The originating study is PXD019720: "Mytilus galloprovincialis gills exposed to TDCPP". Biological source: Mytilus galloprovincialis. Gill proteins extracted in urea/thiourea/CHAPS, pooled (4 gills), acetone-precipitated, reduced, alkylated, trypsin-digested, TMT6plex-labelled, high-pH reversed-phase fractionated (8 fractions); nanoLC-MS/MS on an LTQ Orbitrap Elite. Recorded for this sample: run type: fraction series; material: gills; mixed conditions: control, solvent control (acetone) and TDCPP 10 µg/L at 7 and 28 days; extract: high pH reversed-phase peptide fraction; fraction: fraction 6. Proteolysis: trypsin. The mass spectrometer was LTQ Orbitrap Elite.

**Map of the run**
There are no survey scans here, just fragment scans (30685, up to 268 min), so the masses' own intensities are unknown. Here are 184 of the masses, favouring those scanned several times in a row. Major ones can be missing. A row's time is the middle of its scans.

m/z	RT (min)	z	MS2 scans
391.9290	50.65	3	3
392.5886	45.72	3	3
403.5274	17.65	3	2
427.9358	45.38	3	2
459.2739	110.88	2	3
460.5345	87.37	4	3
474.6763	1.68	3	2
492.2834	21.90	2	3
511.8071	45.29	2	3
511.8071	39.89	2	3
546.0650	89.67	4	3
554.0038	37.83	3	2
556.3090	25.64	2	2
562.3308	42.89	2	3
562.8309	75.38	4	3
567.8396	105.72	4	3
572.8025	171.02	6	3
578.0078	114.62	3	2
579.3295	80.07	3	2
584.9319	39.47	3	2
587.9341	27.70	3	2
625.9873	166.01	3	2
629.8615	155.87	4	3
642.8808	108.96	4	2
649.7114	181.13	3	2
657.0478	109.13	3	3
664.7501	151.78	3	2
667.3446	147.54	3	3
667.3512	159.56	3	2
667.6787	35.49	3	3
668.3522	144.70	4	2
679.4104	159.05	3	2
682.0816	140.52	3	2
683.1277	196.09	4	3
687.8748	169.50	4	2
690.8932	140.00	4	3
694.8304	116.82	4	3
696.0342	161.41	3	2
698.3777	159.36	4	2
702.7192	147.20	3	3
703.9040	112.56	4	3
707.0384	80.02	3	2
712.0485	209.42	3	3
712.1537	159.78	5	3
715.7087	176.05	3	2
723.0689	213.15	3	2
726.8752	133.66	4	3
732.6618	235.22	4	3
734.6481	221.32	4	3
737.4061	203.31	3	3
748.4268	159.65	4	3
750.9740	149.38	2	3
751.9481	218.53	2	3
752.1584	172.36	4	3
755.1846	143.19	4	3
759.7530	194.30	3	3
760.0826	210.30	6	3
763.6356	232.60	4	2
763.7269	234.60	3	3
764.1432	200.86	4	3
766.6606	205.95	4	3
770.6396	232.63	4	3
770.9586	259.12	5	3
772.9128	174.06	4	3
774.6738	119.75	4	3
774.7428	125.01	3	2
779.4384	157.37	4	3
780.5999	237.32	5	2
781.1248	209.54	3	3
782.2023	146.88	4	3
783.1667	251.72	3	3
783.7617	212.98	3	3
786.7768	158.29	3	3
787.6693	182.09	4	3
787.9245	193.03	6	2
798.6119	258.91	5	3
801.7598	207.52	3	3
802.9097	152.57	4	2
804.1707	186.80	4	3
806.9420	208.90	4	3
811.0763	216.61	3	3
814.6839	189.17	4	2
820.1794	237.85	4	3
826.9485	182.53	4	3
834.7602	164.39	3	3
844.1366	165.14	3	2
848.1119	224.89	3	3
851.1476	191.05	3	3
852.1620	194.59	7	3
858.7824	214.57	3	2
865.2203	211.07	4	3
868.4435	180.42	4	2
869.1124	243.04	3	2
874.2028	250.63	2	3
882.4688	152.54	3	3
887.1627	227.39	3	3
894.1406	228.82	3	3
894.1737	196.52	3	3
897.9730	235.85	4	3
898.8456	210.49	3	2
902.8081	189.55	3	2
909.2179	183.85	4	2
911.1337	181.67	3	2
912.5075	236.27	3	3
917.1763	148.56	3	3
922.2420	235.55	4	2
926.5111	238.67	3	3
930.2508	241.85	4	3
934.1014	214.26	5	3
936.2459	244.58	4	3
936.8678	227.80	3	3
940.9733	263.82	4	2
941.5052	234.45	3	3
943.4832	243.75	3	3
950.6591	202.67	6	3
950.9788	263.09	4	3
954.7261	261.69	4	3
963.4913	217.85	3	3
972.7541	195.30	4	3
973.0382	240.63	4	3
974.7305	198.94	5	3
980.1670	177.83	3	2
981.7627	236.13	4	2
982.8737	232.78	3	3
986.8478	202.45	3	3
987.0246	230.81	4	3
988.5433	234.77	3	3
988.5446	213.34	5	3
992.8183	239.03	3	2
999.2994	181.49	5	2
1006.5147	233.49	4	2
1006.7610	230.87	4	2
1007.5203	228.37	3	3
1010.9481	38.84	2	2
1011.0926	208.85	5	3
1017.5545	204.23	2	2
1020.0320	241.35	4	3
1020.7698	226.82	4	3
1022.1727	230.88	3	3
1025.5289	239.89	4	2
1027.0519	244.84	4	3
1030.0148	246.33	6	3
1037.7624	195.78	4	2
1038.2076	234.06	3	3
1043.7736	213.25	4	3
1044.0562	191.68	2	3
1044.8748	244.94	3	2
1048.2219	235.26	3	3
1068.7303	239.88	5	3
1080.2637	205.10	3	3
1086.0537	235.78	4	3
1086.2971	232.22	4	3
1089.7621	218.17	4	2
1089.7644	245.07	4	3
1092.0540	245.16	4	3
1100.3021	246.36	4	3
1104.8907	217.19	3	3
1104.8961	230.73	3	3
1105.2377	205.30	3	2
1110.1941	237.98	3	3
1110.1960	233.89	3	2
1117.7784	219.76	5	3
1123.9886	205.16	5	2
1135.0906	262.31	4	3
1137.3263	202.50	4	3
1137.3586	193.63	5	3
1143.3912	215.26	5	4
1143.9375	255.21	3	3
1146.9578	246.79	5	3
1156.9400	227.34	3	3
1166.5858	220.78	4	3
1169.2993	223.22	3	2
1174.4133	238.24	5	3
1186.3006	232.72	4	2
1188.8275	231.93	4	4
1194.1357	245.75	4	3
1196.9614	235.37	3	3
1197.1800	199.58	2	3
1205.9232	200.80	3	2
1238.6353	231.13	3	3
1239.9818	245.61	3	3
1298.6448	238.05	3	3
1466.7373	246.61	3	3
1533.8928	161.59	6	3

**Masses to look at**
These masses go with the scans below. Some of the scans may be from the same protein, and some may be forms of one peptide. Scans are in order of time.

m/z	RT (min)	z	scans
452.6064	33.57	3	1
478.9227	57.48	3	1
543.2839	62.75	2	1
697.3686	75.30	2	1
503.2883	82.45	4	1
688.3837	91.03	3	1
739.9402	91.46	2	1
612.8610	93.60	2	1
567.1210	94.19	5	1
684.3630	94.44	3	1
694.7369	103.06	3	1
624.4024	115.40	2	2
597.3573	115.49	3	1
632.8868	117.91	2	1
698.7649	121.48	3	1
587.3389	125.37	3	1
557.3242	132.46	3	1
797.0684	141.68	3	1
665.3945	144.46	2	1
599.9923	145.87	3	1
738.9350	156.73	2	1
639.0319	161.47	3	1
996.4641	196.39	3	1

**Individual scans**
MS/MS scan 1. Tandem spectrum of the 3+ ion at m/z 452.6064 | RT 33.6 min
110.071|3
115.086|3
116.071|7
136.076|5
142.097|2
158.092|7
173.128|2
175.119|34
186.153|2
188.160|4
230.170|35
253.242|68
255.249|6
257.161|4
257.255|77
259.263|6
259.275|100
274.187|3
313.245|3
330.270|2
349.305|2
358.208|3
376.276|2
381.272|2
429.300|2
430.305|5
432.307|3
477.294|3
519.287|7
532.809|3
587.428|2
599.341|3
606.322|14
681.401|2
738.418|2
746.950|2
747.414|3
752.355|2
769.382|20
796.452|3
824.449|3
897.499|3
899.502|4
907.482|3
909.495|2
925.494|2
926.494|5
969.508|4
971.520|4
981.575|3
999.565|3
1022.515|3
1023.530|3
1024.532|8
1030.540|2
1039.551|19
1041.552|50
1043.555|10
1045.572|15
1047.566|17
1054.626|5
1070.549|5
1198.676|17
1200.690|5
Assigned peaks: 230.170 (tag ion), 175.119 (y_1), 769.382 (y_7), 606.322 (y_6), 158.092 (y_1-NH3), 519.287 (y_5), 136.076 (imm. Y), 257.161 (y_2-NH3), 532.809 (b_6-H2O^2), 981.575 (b_5), 274.187 (y_2), 358.208 (y_3-NH3), 752.355 (y_7-NH3), 587.428 (b_1)
Interpretation: [+229.1629]-K[+229.1629]YSGSTVR
Assignment confidence: 99%
Source protein: Collagen, type VI, alpha (MGAL_10B022863, A0A8B6H779)

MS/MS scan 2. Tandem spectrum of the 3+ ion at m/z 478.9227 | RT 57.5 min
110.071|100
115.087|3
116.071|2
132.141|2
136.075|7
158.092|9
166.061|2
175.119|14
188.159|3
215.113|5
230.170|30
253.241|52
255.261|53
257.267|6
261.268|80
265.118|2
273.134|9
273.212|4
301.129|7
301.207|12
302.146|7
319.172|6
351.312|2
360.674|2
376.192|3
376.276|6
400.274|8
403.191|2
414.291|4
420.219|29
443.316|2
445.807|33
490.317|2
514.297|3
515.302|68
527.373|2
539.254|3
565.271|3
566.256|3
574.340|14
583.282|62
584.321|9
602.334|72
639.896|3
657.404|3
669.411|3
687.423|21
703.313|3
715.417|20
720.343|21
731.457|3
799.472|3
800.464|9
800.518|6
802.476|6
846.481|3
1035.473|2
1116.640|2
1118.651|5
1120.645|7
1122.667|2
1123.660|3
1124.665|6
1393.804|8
Assigned peaks: 110.071 (imm. H), 602.334 (b_4), 515.302 (b_3), 583.282 (y_5), 230.170 (tag ion), 420.219 (y_4), 687.423 (a_5), 720.343 (y_6), 715.417 (b_5), 175.119 (y_1), 574.340 (a_4), 301.207 (b_1), 273.134 (HY-CO internal), 584.321 (b_4-H2O), 158.092 (y_1-NH3), 400.274 (b_2), 301.129 (HY internal), 136.075 (imm. Y), 302.146 (y_3-NH3), 319.172 (y_3), 215.113 (y_2-NH3), 273.212 (a_1), 703.313 (y_6-NH3), 565.271 (y_5-H2O), 566.256 (y_5-NH3), 265.118 (YT internal), 403.191 (y_4-NH3), 360.674 (y_6^2)
Interpretation: [+229.1629]-AVDSIHYTSGR
Assignment confidence: 99%
Source protein: Collagen, type VI, alpha (MGAL_10B022863, A0A8B6H779)

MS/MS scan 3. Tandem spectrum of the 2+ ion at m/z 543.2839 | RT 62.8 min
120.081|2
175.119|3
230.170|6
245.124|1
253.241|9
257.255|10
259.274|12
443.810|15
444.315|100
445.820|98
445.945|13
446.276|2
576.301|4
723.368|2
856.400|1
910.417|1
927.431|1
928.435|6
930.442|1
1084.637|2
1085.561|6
Assigned peaks: 230.170 (tag ion), 1085.561 (precursor), 576.301 (b_3), 175.119 (y_1), 120.081 (imm. F), 723.368 (b_4), 245.124 (y_2-NH3)
Interpretation: [+229.1629]-SQMFTSR
Assignment confidence: 90%
Source protein: Collagen, type VI, alpha (MGAL_10B022863, A0A8B6H779)

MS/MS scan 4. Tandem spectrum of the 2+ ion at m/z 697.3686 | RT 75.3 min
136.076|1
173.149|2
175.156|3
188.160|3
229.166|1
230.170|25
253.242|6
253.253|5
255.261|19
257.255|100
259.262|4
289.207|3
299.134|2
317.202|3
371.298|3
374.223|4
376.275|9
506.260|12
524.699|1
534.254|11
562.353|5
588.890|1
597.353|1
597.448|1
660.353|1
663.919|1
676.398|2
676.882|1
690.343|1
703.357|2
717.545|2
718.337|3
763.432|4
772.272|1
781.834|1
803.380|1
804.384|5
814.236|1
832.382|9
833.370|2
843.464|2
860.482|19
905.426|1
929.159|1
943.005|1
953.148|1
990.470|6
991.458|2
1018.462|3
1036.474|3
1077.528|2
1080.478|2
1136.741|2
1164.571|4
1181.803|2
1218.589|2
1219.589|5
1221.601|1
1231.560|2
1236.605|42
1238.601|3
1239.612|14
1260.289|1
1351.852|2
Assigned peaks: 230.170 (tag ion), 860.482 (y_5), 506.260 (a_3), 534.254 (b_3), 376.275 (y_1), 832.382 (b_6), 990.470 (a_7), 562.353 (y_2), 804.384 (a_6), 374.223 (b_2), 763.432 (y_4), 718.337 (b_5), 317.202 (b_1), 289.207 (a_1), 1018.462 (b_7), 1077.528 (y_7), 299.134 (PSN internal), 676.398 (y_3), 690.343 (a_5)
Interpretation: [+229.1629]-SGC[+57.0215]PSNWK[+229.1629]
Assignment confidence: 99%
Source protein: Apextrin C-terminal domain-containing protein (MGAL_10B000708, A0A8B6CCA8)

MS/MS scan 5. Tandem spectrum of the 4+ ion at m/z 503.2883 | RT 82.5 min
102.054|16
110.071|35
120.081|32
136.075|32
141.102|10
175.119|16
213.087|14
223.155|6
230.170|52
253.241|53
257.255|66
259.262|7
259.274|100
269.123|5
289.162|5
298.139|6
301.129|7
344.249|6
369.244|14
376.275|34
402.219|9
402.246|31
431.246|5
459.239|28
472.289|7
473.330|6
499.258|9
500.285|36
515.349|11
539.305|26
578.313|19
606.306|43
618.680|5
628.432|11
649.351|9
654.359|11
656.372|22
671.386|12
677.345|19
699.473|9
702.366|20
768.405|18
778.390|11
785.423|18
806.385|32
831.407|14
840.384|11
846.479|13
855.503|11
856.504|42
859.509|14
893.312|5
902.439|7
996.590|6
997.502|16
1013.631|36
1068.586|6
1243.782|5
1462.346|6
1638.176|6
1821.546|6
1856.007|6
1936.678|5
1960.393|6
Assigned peaks: 230.170 (tag ion), 1013.631 (y_7), 500.285 (b_2-NH3), 376.275 (y_1), 785.423 (b_5), 768.405 (b_5-NH3), 997.502 (b_7), 102.054 (imm. E), 671.386 (b_4), 515.349 (y_2-NH3), 628.432 (y_3-NH3), 654.359 (b_4-NH3), 499.258 (b_7^2), 699.473 (y_4-NH3)
Interpretation: [+229.1629]-RMPGNPDPAEALRK[+229.1629]
Assignment confidence: 90%
Source protein: Collagen, type VI, alpha (MGAL_10B022863, A0A8B6H779)

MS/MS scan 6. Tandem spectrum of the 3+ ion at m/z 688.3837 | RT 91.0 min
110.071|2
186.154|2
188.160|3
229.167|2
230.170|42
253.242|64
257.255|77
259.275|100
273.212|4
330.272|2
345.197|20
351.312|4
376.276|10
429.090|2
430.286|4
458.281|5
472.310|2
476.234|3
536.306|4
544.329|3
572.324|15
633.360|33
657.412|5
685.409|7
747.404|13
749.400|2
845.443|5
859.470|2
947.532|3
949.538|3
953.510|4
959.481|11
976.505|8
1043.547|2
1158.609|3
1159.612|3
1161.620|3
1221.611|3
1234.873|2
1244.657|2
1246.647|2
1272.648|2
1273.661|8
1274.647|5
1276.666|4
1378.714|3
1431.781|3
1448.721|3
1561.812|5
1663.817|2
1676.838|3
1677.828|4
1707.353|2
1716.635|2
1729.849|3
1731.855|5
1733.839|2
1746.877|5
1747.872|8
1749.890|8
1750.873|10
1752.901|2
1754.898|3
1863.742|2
Assigned peaks: 230.170 (tag ion), 633.360 (y_3), 345.197 (b_1), 572.324 (b_3), 747.404 (y_4), 959.481 (b_6), 376.276 (y_1), 685.409 (b_4), 845.443 (b_5), 458.281 (b_2), 657.412 (a_4), 430.286 (a_2), 536.306 (y_2), 544.329 (a_3)
Interpretation: [+229.1629]-DINLC[+57.0215]NK[+229.1629]NPC[+57.0215]K[+229.1629]
Assignment confidence: 99%
Source protein: Collagen, type VI, alpha (MGAL_10B022863, A0A8B6H779)

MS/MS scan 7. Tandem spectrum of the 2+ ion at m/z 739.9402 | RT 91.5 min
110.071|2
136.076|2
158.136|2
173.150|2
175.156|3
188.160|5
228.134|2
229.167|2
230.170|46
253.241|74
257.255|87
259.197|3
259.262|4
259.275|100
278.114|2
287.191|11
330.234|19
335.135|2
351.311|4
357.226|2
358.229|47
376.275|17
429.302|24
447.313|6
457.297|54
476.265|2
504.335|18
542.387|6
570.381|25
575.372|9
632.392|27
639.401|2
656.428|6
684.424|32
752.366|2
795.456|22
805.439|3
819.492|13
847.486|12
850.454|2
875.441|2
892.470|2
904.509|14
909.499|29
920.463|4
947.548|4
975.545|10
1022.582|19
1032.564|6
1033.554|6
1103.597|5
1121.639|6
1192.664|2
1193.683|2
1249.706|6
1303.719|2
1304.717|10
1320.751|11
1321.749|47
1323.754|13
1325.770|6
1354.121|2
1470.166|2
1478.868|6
Assigned peaks: 457.297 (b_3), 358.229 (b_2), 230.170 (tag ion), 684.424 (b_5), 909.499 (y_7), 632.392 (y_5), 570.381 (b_4), 429.302 (a_3), 795.456 (y_6), 1022.582 (y_8), 330.234 (a_2), 504.335 (y_3), 376.275 (y_1), 904.509 (b_7), 819.492 (a_6), 847.486 (b_6), 287.191 (b_1), 975.545 (b_8), 575.372 (y_4), 542.387 (a_4), 1478.868 (precursor), 656.428 (a_5), 447.313 (y_2), 1032.564 (b_9), 1103.597 (b_10), 947.548 (a_8), 259.197 (a_1), 228.134 (IN internal), 278.114 (NY internal), 136.076 (imm. Y), 892.470 (y_7-NH3), 335.135 (NYG internal)
Interpretation: [+229.1629]-GAVINYGAGAK[+229.1629]
Assignment confidence: 99%
Source protein: Collagen, type VI, alpha (MGAL_10B022863, A0A8B6H779)

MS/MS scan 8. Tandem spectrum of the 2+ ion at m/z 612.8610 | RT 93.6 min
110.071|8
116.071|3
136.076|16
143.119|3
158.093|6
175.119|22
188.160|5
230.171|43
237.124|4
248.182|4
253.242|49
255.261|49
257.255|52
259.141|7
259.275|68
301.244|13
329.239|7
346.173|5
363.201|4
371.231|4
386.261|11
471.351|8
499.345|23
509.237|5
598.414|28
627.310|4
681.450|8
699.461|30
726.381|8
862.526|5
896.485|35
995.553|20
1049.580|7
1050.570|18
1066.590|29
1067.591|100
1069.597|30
Assigned peaks: 230.171 (tag ion), 896.485 (y_8), 699.461 (b_5), 598.414 (b_4), 499.345 (b_3), 175.119 (y_1), 136.076 (imm. Y), 301.244 (a_1), 386.261 (b_2), 726.381 (y_6), 471.351 (a_3), 681.450 (b_5-H2O), 259.141 (y_2-NH3), 329.239 (b_1), 158.093 (y_1-NH3), 346.173 (y_3-NH3), 862.526 (b_6), 509.237 (y_4-NH3), 627.310 (y_5), 371.231 (GIVT internal), 363.201 (y_3)
Interpretation: [+229.1629]-VGIVTYSTR
Assignment confidence: 99%
Source protein: Collagen, type VI, alpha (MGAL_10B022863, A0A8B6H779)

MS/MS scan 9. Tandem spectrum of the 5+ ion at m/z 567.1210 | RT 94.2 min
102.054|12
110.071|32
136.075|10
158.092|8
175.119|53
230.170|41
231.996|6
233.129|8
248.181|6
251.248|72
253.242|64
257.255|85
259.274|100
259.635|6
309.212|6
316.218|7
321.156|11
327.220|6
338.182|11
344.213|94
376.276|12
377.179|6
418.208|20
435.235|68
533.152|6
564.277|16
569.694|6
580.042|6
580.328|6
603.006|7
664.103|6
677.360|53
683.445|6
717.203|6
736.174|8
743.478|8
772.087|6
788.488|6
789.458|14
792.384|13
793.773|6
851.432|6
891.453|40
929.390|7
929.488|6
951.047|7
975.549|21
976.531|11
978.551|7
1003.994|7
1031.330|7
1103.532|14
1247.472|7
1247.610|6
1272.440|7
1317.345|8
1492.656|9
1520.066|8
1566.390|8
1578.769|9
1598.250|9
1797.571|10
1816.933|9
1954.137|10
Assigned peaks: 344.213 (b_1), 435.235 (y_3), 175.119 (y_1), 677.360 (y_5), 230.170 (tag ion), 891.453 (y_7), 418.208 (y_3-NH3), 564.277 (y_4), 1103.532 (y_9), 792.384 (y_6), 102.054 (imm. E), 321.156 (y_2-NH3), 338.182 (y_2), 136.075 (imm. Y), 158.092 (y_1-NH3), 316.218 (a_1)
Interpretation: [+229.1629]-NPPPMRPRPVK[+229.1629]PDVDIEPYR
Assignment confidence: 90%
Source protein: a variant or close relative of Collagen, type VI, alpha (MGAL_10B022863, A0A8B6H779)

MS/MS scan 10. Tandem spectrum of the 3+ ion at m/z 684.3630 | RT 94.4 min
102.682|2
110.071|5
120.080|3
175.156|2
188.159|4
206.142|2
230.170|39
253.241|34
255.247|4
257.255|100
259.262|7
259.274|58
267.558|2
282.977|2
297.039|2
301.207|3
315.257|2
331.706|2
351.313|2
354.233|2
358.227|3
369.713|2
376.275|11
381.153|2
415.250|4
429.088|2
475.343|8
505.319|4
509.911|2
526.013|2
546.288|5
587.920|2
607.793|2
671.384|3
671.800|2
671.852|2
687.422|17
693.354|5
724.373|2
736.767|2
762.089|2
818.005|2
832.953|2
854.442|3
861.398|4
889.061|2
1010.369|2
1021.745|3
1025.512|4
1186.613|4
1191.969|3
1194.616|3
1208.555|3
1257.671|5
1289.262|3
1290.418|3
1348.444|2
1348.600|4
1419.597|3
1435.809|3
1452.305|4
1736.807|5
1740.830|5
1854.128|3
Assigned peaks: 230.170 (tag ion), 687.422 (y_4), 376.275 (y_1), 475.343 (y_2), 546.288 (b_3), 693.354 (b_4), 1257.671 (y_10), 415.250 (b_2), 1208.555 (b_10), 120.080 (imm. F), 301.207 (b_1)
Interpretation: [+229.1629]-ANMFTAGNGDRPDVK[+229.1629]
Assignment confidence: 90%
Source protein: Collagen, type VI, alpha (MGAL_10B022863, A0A8B6H779)

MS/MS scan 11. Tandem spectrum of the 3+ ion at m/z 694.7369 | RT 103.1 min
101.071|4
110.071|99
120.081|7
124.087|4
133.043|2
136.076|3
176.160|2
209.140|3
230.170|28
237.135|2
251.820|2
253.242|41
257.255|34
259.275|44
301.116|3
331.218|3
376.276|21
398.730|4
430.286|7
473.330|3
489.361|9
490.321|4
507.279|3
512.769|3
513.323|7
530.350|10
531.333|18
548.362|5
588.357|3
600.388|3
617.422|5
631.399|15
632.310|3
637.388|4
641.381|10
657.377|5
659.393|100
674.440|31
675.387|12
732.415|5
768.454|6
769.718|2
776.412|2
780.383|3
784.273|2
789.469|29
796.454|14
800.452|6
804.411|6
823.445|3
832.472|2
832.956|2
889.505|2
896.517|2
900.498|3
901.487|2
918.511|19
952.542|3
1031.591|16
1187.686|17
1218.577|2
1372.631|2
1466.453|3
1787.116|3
Assigned peaks: 659.393 (b_4), 110.071 (imm. H), 674.440 (y_4), 789.469 (y_5), 230.170 (tag ion), 376.276 (y_1), 918.511 (y_6), 531.333 (b_3), 1187.686 (y_9), 1031.591 (y_7), 631.399 (a_4), 796.454 (b_5), 641.381 (b_4-H2O), 489.361 (y_2), 430.286 (b_2), 513.323 (b_3-H2O), 768.454 (a_5), 617.422 (y_3), 398.730 (b_5^2), 101.071 (imm. Q), 900.498 (y_6-H2O), 331.218 (b_1), 952.542 (b_7), 301.116 (N[+0.9840]GQ internal), 209.140 (HV-CO internal), 600.388 (y_3-NH3), 901.487 (y_6-NH3), 237.135 (HV internal)
Interpretation: [+229.1629]-TVTQHVGVLEN[+0.9840]GQLK[+229.1629]
Assignment confidence: 99%
Source protein: Uncharacterized protein (MGAL_10B025606, A0A8B6HJK9)

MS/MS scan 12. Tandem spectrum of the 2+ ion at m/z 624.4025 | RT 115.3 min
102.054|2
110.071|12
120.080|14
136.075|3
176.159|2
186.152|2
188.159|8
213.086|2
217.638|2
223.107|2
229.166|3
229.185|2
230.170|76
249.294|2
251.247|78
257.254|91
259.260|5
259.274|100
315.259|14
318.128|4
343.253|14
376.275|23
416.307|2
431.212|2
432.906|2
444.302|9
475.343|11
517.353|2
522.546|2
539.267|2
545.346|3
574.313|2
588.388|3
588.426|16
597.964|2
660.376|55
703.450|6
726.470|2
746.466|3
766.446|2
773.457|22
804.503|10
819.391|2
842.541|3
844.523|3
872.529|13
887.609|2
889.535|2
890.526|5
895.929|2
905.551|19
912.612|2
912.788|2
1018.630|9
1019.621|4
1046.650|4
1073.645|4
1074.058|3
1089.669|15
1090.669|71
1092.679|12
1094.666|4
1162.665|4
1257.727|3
Assigned peaks: 230.170 (tag ion), 660.376 (b_4), 376.275 (y_1), 773.457 (b_5), 905.551 (y_6), 588.426 (y_3), 315.259 (a_1), 343.253 (b_1), 872.529 (b_6), 475.343 (y_2), 804.503 (y_5), 444.302 (b_2), 703.450 (y_4), 318.128 (TTD internal), 545.346 (b_3), 431.212 (TTDL internal), 416.307 (a_2), 517.353 (a_3)
Interpretation: [+229.1629]-LTTDLVK[+229.1629]
Assignment confidence: 99%
Source protein: Collagen, type VI, alpha (MGAL_10B022863, A0A8B6H779)

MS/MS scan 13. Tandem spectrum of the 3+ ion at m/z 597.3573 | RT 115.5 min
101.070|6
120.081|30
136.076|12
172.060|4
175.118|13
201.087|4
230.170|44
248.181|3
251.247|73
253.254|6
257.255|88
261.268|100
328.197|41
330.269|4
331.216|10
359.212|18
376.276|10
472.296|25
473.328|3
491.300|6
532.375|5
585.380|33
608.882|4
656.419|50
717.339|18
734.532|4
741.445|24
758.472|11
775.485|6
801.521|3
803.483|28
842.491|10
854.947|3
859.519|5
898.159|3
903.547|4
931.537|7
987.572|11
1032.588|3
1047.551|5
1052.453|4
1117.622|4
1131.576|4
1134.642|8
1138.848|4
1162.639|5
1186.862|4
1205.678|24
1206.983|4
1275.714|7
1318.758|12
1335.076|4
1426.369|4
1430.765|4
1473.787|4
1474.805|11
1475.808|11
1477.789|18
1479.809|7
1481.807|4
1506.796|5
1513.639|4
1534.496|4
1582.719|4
Assigned peaks: 656.419 (b_4), 230.170 (tag ion), 585.380 (b_3), 120.081 (imm. F), 803.483 (b_5), 472.296 (b_2), 741.445 (y_4-NH3), 1205.678 (y_8), 359.212 (b_1), 175.118 (y_1), 1318.758 (y_9), 987.572 (y_6), 758.472 (y_4), 331.216 (y_3^2), 842.491 (y_5-NH3), 1134.642 (y_7), 931.537 (b_6), 101.070 (imm. Q), 775.485 (a_5), 859.519 (y_5), 532.375 (y_2), 1117.622 (y_7-NH3), 903.547 (a_6), 1032.588 (b_7)
Interpretation: [+229.1629]-ELLAFQTPEK[+229.1629]R
Assignment confidence: 99%
Source protein: Ubiquitin carboxyl-terminal hydrolase 9/24 (MGAL_10B029378, A0A8B6BZS0)

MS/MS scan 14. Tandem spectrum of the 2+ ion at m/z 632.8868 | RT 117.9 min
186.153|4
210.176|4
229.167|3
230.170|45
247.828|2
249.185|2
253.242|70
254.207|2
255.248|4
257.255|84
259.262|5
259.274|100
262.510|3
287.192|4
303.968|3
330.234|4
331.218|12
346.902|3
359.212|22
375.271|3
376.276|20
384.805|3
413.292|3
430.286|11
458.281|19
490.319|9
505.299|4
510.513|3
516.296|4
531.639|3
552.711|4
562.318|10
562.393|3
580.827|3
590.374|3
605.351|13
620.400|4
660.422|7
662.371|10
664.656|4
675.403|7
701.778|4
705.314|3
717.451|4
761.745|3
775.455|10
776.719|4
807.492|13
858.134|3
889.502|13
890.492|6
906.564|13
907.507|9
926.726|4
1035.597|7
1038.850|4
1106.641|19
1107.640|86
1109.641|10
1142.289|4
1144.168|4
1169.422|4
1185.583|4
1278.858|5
Assigned peaks: 230.170 (tag ion), 359.212 (b_1), 376.276 (y_1), 458.281 (b_2), 807.492 (y_5), 889.502 (b_6), 605.351 (b_3), 906.564 (y_6), 331.218 (a_1), 430.286 (a_2), 662.371 (b_4), 775.455 (b_5), 490.319 (y_2), 660.422 (y_4)
Interpretation: [+229.1629]-EVFGLNK[+229.1629]
Assignment confidence: 99%
Source protein: Collagen, type VI, alpha (MGAL_10B022863, A0A8B6H779)

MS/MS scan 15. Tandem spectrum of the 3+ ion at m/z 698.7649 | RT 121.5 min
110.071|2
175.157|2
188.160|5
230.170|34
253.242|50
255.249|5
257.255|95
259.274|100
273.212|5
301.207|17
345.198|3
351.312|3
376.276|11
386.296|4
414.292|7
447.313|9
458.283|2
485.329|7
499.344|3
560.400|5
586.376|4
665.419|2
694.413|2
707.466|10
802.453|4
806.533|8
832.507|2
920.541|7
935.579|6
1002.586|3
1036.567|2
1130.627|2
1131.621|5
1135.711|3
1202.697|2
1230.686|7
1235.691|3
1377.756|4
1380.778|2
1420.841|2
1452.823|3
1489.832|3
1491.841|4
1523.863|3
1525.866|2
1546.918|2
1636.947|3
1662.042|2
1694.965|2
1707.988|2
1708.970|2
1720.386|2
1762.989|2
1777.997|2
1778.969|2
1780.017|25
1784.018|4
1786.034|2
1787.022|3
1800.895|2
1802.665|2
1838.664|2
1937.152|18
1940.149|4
Assigned peaks: 230.170 (tag ion), 301.207 (b_1), 376.276 (y_1), 707.466 (y_4), 447.313 (y_2), 806.533 (y_5), 485.329 (b_3), 414.292 (b_2), 935.579 (y_6), 560.400 (y_3), 273.212 (a_1), 386.296 (a_2), 802.453 (b_6), 586.376 (b_4), 694.413 (b_9^2)
Interpretation: [+229.1629]-AIATSEK[+229.1629]EVFIAK[+229.1629]
Assignment confidence: 99%
Source protein: Collagen, type VI, alpha (MGAL_10B022863, A0A8B6H779)

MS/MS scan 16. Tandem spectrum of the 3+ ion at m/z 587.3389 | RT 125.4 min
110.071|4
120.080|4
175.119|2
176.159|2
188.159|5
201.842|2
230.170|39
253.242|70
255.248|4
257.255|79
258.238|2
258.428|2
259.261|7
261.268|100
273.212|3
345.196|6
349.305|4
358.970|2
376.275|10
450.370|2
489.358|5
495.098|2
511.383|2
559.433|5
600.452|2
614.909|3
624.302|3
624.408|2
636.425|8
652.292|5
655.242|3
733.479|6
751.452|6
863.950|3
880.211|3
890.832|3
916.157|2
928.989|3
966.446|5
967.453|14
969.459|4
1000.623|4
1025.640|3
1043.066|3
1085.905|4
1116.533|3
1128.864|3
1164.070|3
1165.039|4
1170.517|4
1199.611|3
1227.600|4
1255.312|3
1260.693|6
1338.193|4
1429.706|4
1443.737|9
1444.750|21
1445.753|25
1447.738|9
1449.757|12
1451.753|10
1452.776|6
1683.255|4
Assigned peaks: 230.170 (tag ion), 376.275 (y_1), 636.425 (y_3), 751.452 (y_4), 345.196 (b_1), 489.358 (y_2), 652.292 (b_3), 120.080 (imm. F), 624.302 (a_3)
Interpretation: [+229.1629]-DFC[+57.0215]K[+229.1629]DFLK[+229.1629]
Assignment confidence: 90%
Source protein: Collagen, type VI, alpha (MGAL_10B022863, A0A8B6H779)

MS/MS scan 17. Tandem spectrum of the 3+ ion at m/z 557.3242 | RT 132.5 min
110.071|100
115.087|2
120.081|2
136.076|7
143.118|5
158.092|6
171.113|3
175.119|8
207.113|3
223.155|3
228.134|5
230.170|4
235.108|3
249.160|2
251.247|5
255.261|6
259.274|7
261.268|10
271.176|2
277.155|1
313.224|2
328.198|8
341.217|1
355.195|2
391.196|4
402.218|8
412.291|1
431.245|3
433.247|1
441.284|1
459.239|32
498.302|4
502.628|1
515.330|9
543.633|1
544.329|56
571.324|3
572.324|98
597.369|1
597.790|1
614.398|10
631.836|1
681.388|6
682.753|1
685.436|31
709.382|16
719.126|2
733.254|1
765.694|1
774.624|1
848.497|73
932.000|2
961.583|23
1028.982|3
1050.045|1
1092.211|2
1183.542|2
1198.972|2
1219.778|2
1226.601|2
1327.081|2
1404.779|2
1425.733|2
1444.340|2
Assigned peaks: 110.071 (imm. H), 572.324 (b_4), 848.497 (y_8), 544.329 (a_4), 459.239 (b_3), 685.436 (y_7), 961.583 (y_9), 709.382 (b_5), 614.398 (y_6), 515.330 (y_5), 328.198 (y_3-NH3), 175.119 (y_1), 402.218 (b_2), 136.076 (imm. Y), 681.388 (a_5), 158.092 (y_1-NH3), 143.118 (GI-CO internal), 228.134 (AVG internal), 498.302 (y_5-NH3), 391.196 (YAVG internal), 230.170 (tag ion), 235.108 (YA internal), 171.113 (GI internal), 431.245 (a_3), 207.113 (YA-CO internal), 249.160 (IY-CO internal), 271.176 (y_2-NH3), 355.195 (b_5^2), 277.155 (IY internal), 597.369 (y_6-NH3), 441.284 (y_4-NH3), 341.217 (AVGI internal)
Interpretation: [+229.1629]-GDGIHIYAVGIGLR
Assignment confidence: 99%
Source protein: Collagen, type VI, alpha (MGAL_10B022863, A0A8B6H779)

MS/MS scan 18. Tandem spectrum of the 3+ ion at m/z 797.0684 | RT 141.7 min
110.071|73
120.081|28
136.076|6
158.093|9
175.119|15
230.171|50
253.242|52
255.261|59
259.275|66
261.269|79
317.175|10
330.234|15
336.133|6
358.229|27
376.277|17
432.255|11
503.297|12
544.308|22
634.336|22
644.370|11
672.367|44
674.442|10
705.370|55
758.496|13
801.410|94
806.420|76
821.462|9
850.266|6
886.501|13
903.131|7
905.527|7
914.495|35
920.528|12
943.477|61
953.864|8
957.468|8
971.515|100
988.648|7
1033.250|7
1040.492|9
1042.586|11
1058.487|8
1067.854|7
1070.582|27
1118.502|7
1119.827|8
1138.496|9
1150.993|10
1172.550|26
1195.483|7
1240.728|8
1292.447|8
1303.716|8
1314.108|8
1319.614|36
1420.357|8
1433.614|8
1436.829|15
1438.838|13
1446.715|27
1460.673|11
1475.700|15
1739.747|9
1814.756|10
Assigned peaks: 971.515 (b_6), 801.410 (b_4), 806.420 (y_8), 110.071 (imm. H), 943.477 (y_9), 705.370 (y_7), 230.171 (tag ion), 672.367 (b_3), 1319.614 (y_12), 914.495 (b_5), 120.081 (imm. F), 1446.715 (b_10), 1070.582 (b_7), 358.229 (b_1), 1172.550 (y_11), 634.336 (y_6), 544.308 (b_2), 330.234 (a_1), 1475.700 (y_14), 175.119 (y_1), 886.501 (a_5), 503.297 (y_5), 1042.586 (a_7), 644.370 (a_3), 432.255 (y_4), 1040.492 (y_10-H2O), 158.093 (y_1-NH3)
Interpretation: [+229.1629]-QWQELGVFNDHTAMATGVR
Assignment confidence: 99%
Source protein: Pre-mRNA-processing factor 19 (MGAL_10B061151, A0A8B6DEU6)

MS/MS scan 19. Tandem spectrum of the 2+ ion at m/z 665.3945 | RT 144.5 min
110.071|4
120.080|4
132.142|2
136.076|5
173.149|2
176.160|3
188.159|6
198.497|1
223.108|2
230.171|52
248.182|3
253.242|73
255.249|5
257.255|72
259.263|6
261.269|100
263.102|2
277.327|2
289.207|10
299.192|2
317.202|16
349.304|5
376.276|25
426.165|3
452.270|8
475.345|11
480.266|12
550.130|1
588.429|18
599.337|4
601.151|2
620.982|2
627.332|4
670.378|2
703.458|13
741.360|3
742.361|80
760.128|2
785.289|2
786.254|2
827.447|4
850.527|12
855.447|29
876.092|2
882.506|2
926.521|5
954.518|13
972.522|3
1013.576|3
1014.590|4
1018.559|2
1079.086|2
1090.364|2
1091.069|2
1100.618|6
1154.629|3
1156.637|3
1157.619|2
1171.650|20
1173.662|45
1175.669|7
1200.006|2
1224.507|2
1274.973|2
Assigned peaks: 742.361 (b_4), 230.171 (tag ion), 855.447 (b_5), 376.276 (y_1), 588.429 (y_3), 317.202 (b_1), 954.518 (b_6), 703.458 (y_4), 850.527 (y_5), 480.266 (b_2), 475.345 (y_2), 289.207 (a_1), 452.270 (a_2), 136.076 (imm. Y), 926.521 (a_6), 627.332 (b_3), 599.337 (a_3), 827.447 (a_5), 120.080 (imm. F), 426.165 (YFD internal)
Interpretation: [+229.1629]-SYFDLVK[+229.1629]
Assignment confidence: 99%
Source protein: Collagen, type VI, alpha (MGAL_10B022863, A0A8B6H779)

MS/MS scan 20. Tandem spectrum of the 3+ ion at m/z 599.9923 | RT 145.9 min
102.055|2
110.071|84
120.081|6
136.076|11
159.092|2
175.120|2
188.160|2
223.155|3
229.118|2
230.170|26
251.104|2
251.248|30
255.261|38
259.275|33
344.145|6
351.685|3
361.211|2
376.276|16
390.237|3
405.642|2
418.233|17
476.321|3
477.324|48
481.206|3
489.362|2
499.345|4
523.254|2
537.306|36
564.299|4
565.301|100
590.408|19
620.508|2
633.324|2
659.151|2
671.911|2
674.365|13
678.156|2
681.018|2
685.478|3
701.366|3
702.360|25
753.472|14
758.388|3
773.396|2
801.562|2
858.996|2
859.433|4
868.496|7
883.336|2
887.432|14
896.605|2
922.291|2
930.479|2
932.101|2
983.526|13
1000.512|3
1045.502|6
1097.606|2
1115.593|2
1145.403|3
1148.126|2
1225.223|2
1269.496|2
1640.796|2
Assigned peaks: 565.301 (b_3), 110.071 (imm. H), 477.324 (y_2), 537.306 (a_3), 230.170 (tag ion), 702.360 (b_4), 590.408 (y_3), 418.233 (b_2), 376.276 (y_1), 753.472 (y_4), 983.526 (y_6), 674.365 (a_4), 136.076 (imm. Y), 868.496 (y_5), 1045.502 (b_7), 344.145 (LDD internal), 120.081 (imm. F), 390.237 (a_2), 481.206 (HLDD internal), 351.685 (b_4^2), 229.118 (LD internal), 523.254 (b_7^2), 361.211 (b_1), 930.479 (b_6)
Interpretation: [+229.1629]-MGFHLDDYITK[+229.1629]
Assignment confidence: 99%
Source protein: Collagen, type VI, alpha (MGAL_10B022863, A0A8B6H779)

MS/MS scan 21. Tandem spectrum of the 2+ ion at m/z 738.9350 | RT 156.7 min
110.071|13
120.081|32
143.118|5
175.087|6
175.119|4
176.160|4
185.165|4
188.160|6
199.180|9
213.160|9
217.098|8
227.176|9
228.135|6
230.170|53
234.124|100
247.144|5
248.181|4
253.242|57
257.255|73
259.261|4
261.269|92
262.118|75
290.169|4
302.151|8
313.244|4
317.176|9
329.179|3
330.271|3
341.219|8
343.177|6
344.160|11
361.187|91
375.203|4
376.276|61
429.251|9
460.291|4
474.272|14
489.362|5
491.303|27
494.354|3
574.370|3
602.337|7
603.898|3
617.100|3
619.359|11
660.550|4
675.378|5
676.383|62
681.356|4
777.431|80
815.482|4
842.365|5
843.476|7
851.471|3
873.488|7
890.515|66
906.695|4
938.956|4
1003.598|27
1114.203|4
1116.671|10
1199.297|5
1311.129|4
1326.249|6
Assigned peaks: 234.124 (a_2), 361.187 (b_3), 777.431 (y_5), 262.118 (b_2), 890.515 (y_6), 676.383 (y_4), 376.276 (y_1), 230.170 (tag ion), 120.081 (imm. F), 491.303 (y_2), 1003.598 (y_7), 474.272 (b_4), 619.359 (y_3), 344.160 (b_3-NH3), 213.160 (VL internal), 227.176 (LL internal), 199.180 (LL-CO internal), 602.337 (y_3-NH3), 873.488 (y_6-NH3), 343.177 (b_3-H2O), 247.144 (FV internal), 185.165 (VL-CO internal)
Interpretation: NFVLLLTGQDK[+229.1629]
Assignment confidence: 99%
Source protein: Collagen, type VI, alpha (MGAL_10B022863, A0A8B6H779)

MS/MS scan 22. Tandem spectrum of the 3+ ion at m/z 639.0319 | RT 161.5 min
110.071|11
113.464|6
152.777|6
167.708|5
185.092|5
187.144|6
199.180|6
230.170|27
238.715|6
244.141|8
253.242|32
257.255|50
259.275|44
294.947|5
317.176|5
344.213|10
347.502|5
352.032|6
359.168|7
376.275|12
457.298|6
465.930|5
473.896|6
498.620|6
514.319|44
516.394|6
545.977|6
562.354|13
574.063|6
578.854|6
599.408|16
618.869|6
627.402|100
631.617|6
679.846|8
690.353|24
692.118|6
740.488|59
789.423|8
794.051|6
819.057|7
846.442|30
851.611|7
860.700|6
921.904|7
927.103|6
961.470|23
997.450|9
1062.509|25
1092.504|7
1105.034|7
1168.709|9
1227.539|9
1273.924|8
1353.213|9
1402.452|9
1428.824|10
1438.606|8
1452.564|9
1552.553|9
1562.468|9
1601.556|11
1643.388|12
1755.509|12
Assigned peaks: 627.402 (b_4), 740.488 (b_5), 514.319 (b_3), 846.442 (y_8), 230.170 (tag ion), 1062.509 (y_10), 690.353 (y_6), 961.470 (y_9), 599.408 (a_4), 344.213 (b_1), 244.141 (y_2-H2O), 789.423 (y_7), 359.168 (y_3-NH3), 457.298 (b_2)
Interpretation: [+229.1629]-NIGIIITDGVSNINSR
Assignment confidence: 99%
Source protein: Collagen, type VI, alpha (MGAL_10B022863, A0A8B6H779)

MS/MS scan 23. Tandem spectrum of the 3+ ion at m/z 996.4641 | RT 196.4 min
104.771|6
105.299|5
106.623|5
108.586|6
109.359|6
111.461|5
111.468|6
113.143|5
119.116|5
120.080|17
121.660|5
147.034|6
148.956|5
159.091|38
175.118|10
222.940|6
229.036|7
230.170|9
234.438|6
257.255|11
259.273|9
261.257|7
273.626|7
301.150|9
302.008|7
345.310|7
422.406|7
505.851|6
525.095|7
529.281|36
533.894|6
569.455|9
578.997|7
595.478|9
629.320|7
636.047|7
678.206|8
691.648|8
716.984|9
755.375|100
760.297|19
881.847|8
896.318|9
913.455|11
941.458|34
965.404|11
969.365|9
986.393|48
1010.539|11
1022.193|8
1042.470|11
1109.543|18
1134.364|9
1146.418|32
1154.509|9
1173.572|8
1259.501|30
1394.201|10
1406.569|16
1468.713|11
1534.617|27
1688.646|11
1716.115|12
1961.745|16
Assigned peaks: 755.375 (b_5), 986.393 (y_8), 159.091 (imm. W), 529.281 (b_3), 941.458 (b_6), 1146.418 (y_9), 1259.501 (y_10), 1534.617 (y_13), 760.297 (y_6), 1109.543 (b_8-H2O), 120.080 (imm. F), 1406.569 (y_11), 913.455 (a_6), 175.118 (y_1), 969.365 (y_8-NH3), 230.170 (tag ion), 301.150 (SVN internal)
Interpretation: [+229.1629]-SPDPEWVSVNLGAFLC[+57.0215]PEC[+57.0215]AGC[+57.0215]HR
Assignment confidence: 90%
Source protein: Uncharacterized protein (MGAL_10B000373, A0A8B6EN21)

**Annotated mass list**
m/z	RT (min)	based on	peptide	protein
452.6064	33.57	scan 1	[+229.1629]-K[+229.1629]YSGSTVR	Collagen, type VI, alpha (A0A8B6H779)
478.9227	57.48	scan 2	[+229.1629]-AVDSIHYTSGR	Collagen, type VI, alpha (A0A8B6H779)
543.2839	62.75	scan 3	[+229.1629]-SQMFTSR	Collagen, type VI, alpha (A0A8B6H779)
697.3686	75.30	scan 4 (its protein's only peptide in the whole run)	[+229.1629]-SGC[+57.0215]PSNWK[+229.1629]	Apextrin C-terminal domain-containing protein (A0A8B6CCA8) (rests on one peptide)
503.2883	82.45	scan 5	[+229.1629]-RMPGNPDPAEALRK[+229.1629]	Collagen, type VI, alpha (A0A8B6H779)
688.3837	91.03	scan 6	[+229.1629]-DINLC[+57.0215]NK[+229.1629]NPC[+57.0215]K[+229.1629]	Collagen, type VI, alpha (A0A8B6H779)
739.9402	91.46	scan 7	[+229.1629]-GAVINYGAGAK[+229.1629]	Collagen, type VI, alpha (A0A8B6H779)
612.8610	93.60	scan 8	[+229.1629]-VGIVTYSTR	Collagen, type VI, alpha (A0A8B6H779)
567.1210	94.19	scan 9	[+229.1629]-NPPPMRPRPVK[+229.1629]PDVDIEPYR	a variant or close relative of Collagen, type VI, alpha (A0A8B6H779)
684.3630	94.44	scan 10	[+229.1629]-ANMFTAGNGDRPDVK[+229.1629]	Collagen, type VI, alpha (A0A8B6H779)
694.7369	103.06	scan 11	[+229.1629]-TVTQHVGVLEN[+0.9840]GQLK[+229.1629]	Uncharacterized protein (A0A8B6HJK9)
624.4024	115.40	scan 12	[+229.1629]-LTTDLVK[+229.1629]	Collagen, type VI, alpha (A0A8B6H779)
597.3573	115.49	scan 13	[+229.1629]-ELLAFQTPEK[+229.1629]R	Ubiquitin carboxyl-terminal hydrolase 9/24 (A0A8B6BZS0)
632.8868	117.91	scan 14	[+229.1629]-EVFGLNK[+229.1629]	Collagen, type VI, alpha (A0A8B6H779)
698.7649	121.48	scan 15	[+229.1629]-AIATSEK[+229.1629]EVFIAK[+229.1629]	Collagen, type VI, alpha (A0A8B6H779)
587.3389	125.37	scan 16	[+229.1629]-DFC[+57.0215]K[+229.1629]DFLK[+229.1629]	Collagen, type VI, alpha (A0A8B6H779)
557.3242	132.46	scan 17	[+229.1629]-GDGIHIYAVGIGLR	Collagen, type VI, alpha (A0A8B6H779)
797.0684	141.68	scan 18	[+229.1629]-QWQELGVFNDHTAMATGVR	Pre-mRNA-processing factor 19 (A0A8B6DEU6)
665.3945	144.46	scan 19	[+229.1629]-SYFDLVK[+229.1629]	Collagen, type VI, alpha (A0A8B6H779)
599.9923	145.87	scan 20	[+229.1629]-MGFHLDDYITK[+229.1629]	Collagen, type VI, alpha (A0A8B6H779)
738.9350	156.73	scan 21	NFVLLLTGQDK[+229.1629]	Collagen, type VI, alpha (A0A8B6H779)
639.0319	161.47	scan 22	[+229.1629]-NIGIIITDGVSNINSR	Collagen, type VI, alpha (A0A8B6H779)
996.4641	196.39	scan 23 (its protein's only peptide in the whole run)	[+229.1629]-SPDPEWVSVNLGAFLC[+57.0215]PEC[+57.0215]AGC[+57.0215]HR	Uncharacterized protein (A0A8B6EN21) (rests on one peptide)

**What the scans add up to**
- Scans 1, 2, 3, 5, 6, 7, 8, 9, 10, 12, 14, 15, 16, 17, 19, 20, 21 and 22: 18 peptides of Collagen, type VI, alpha (MGAL_10B022863, A0A8B6H779) or of its close relatives.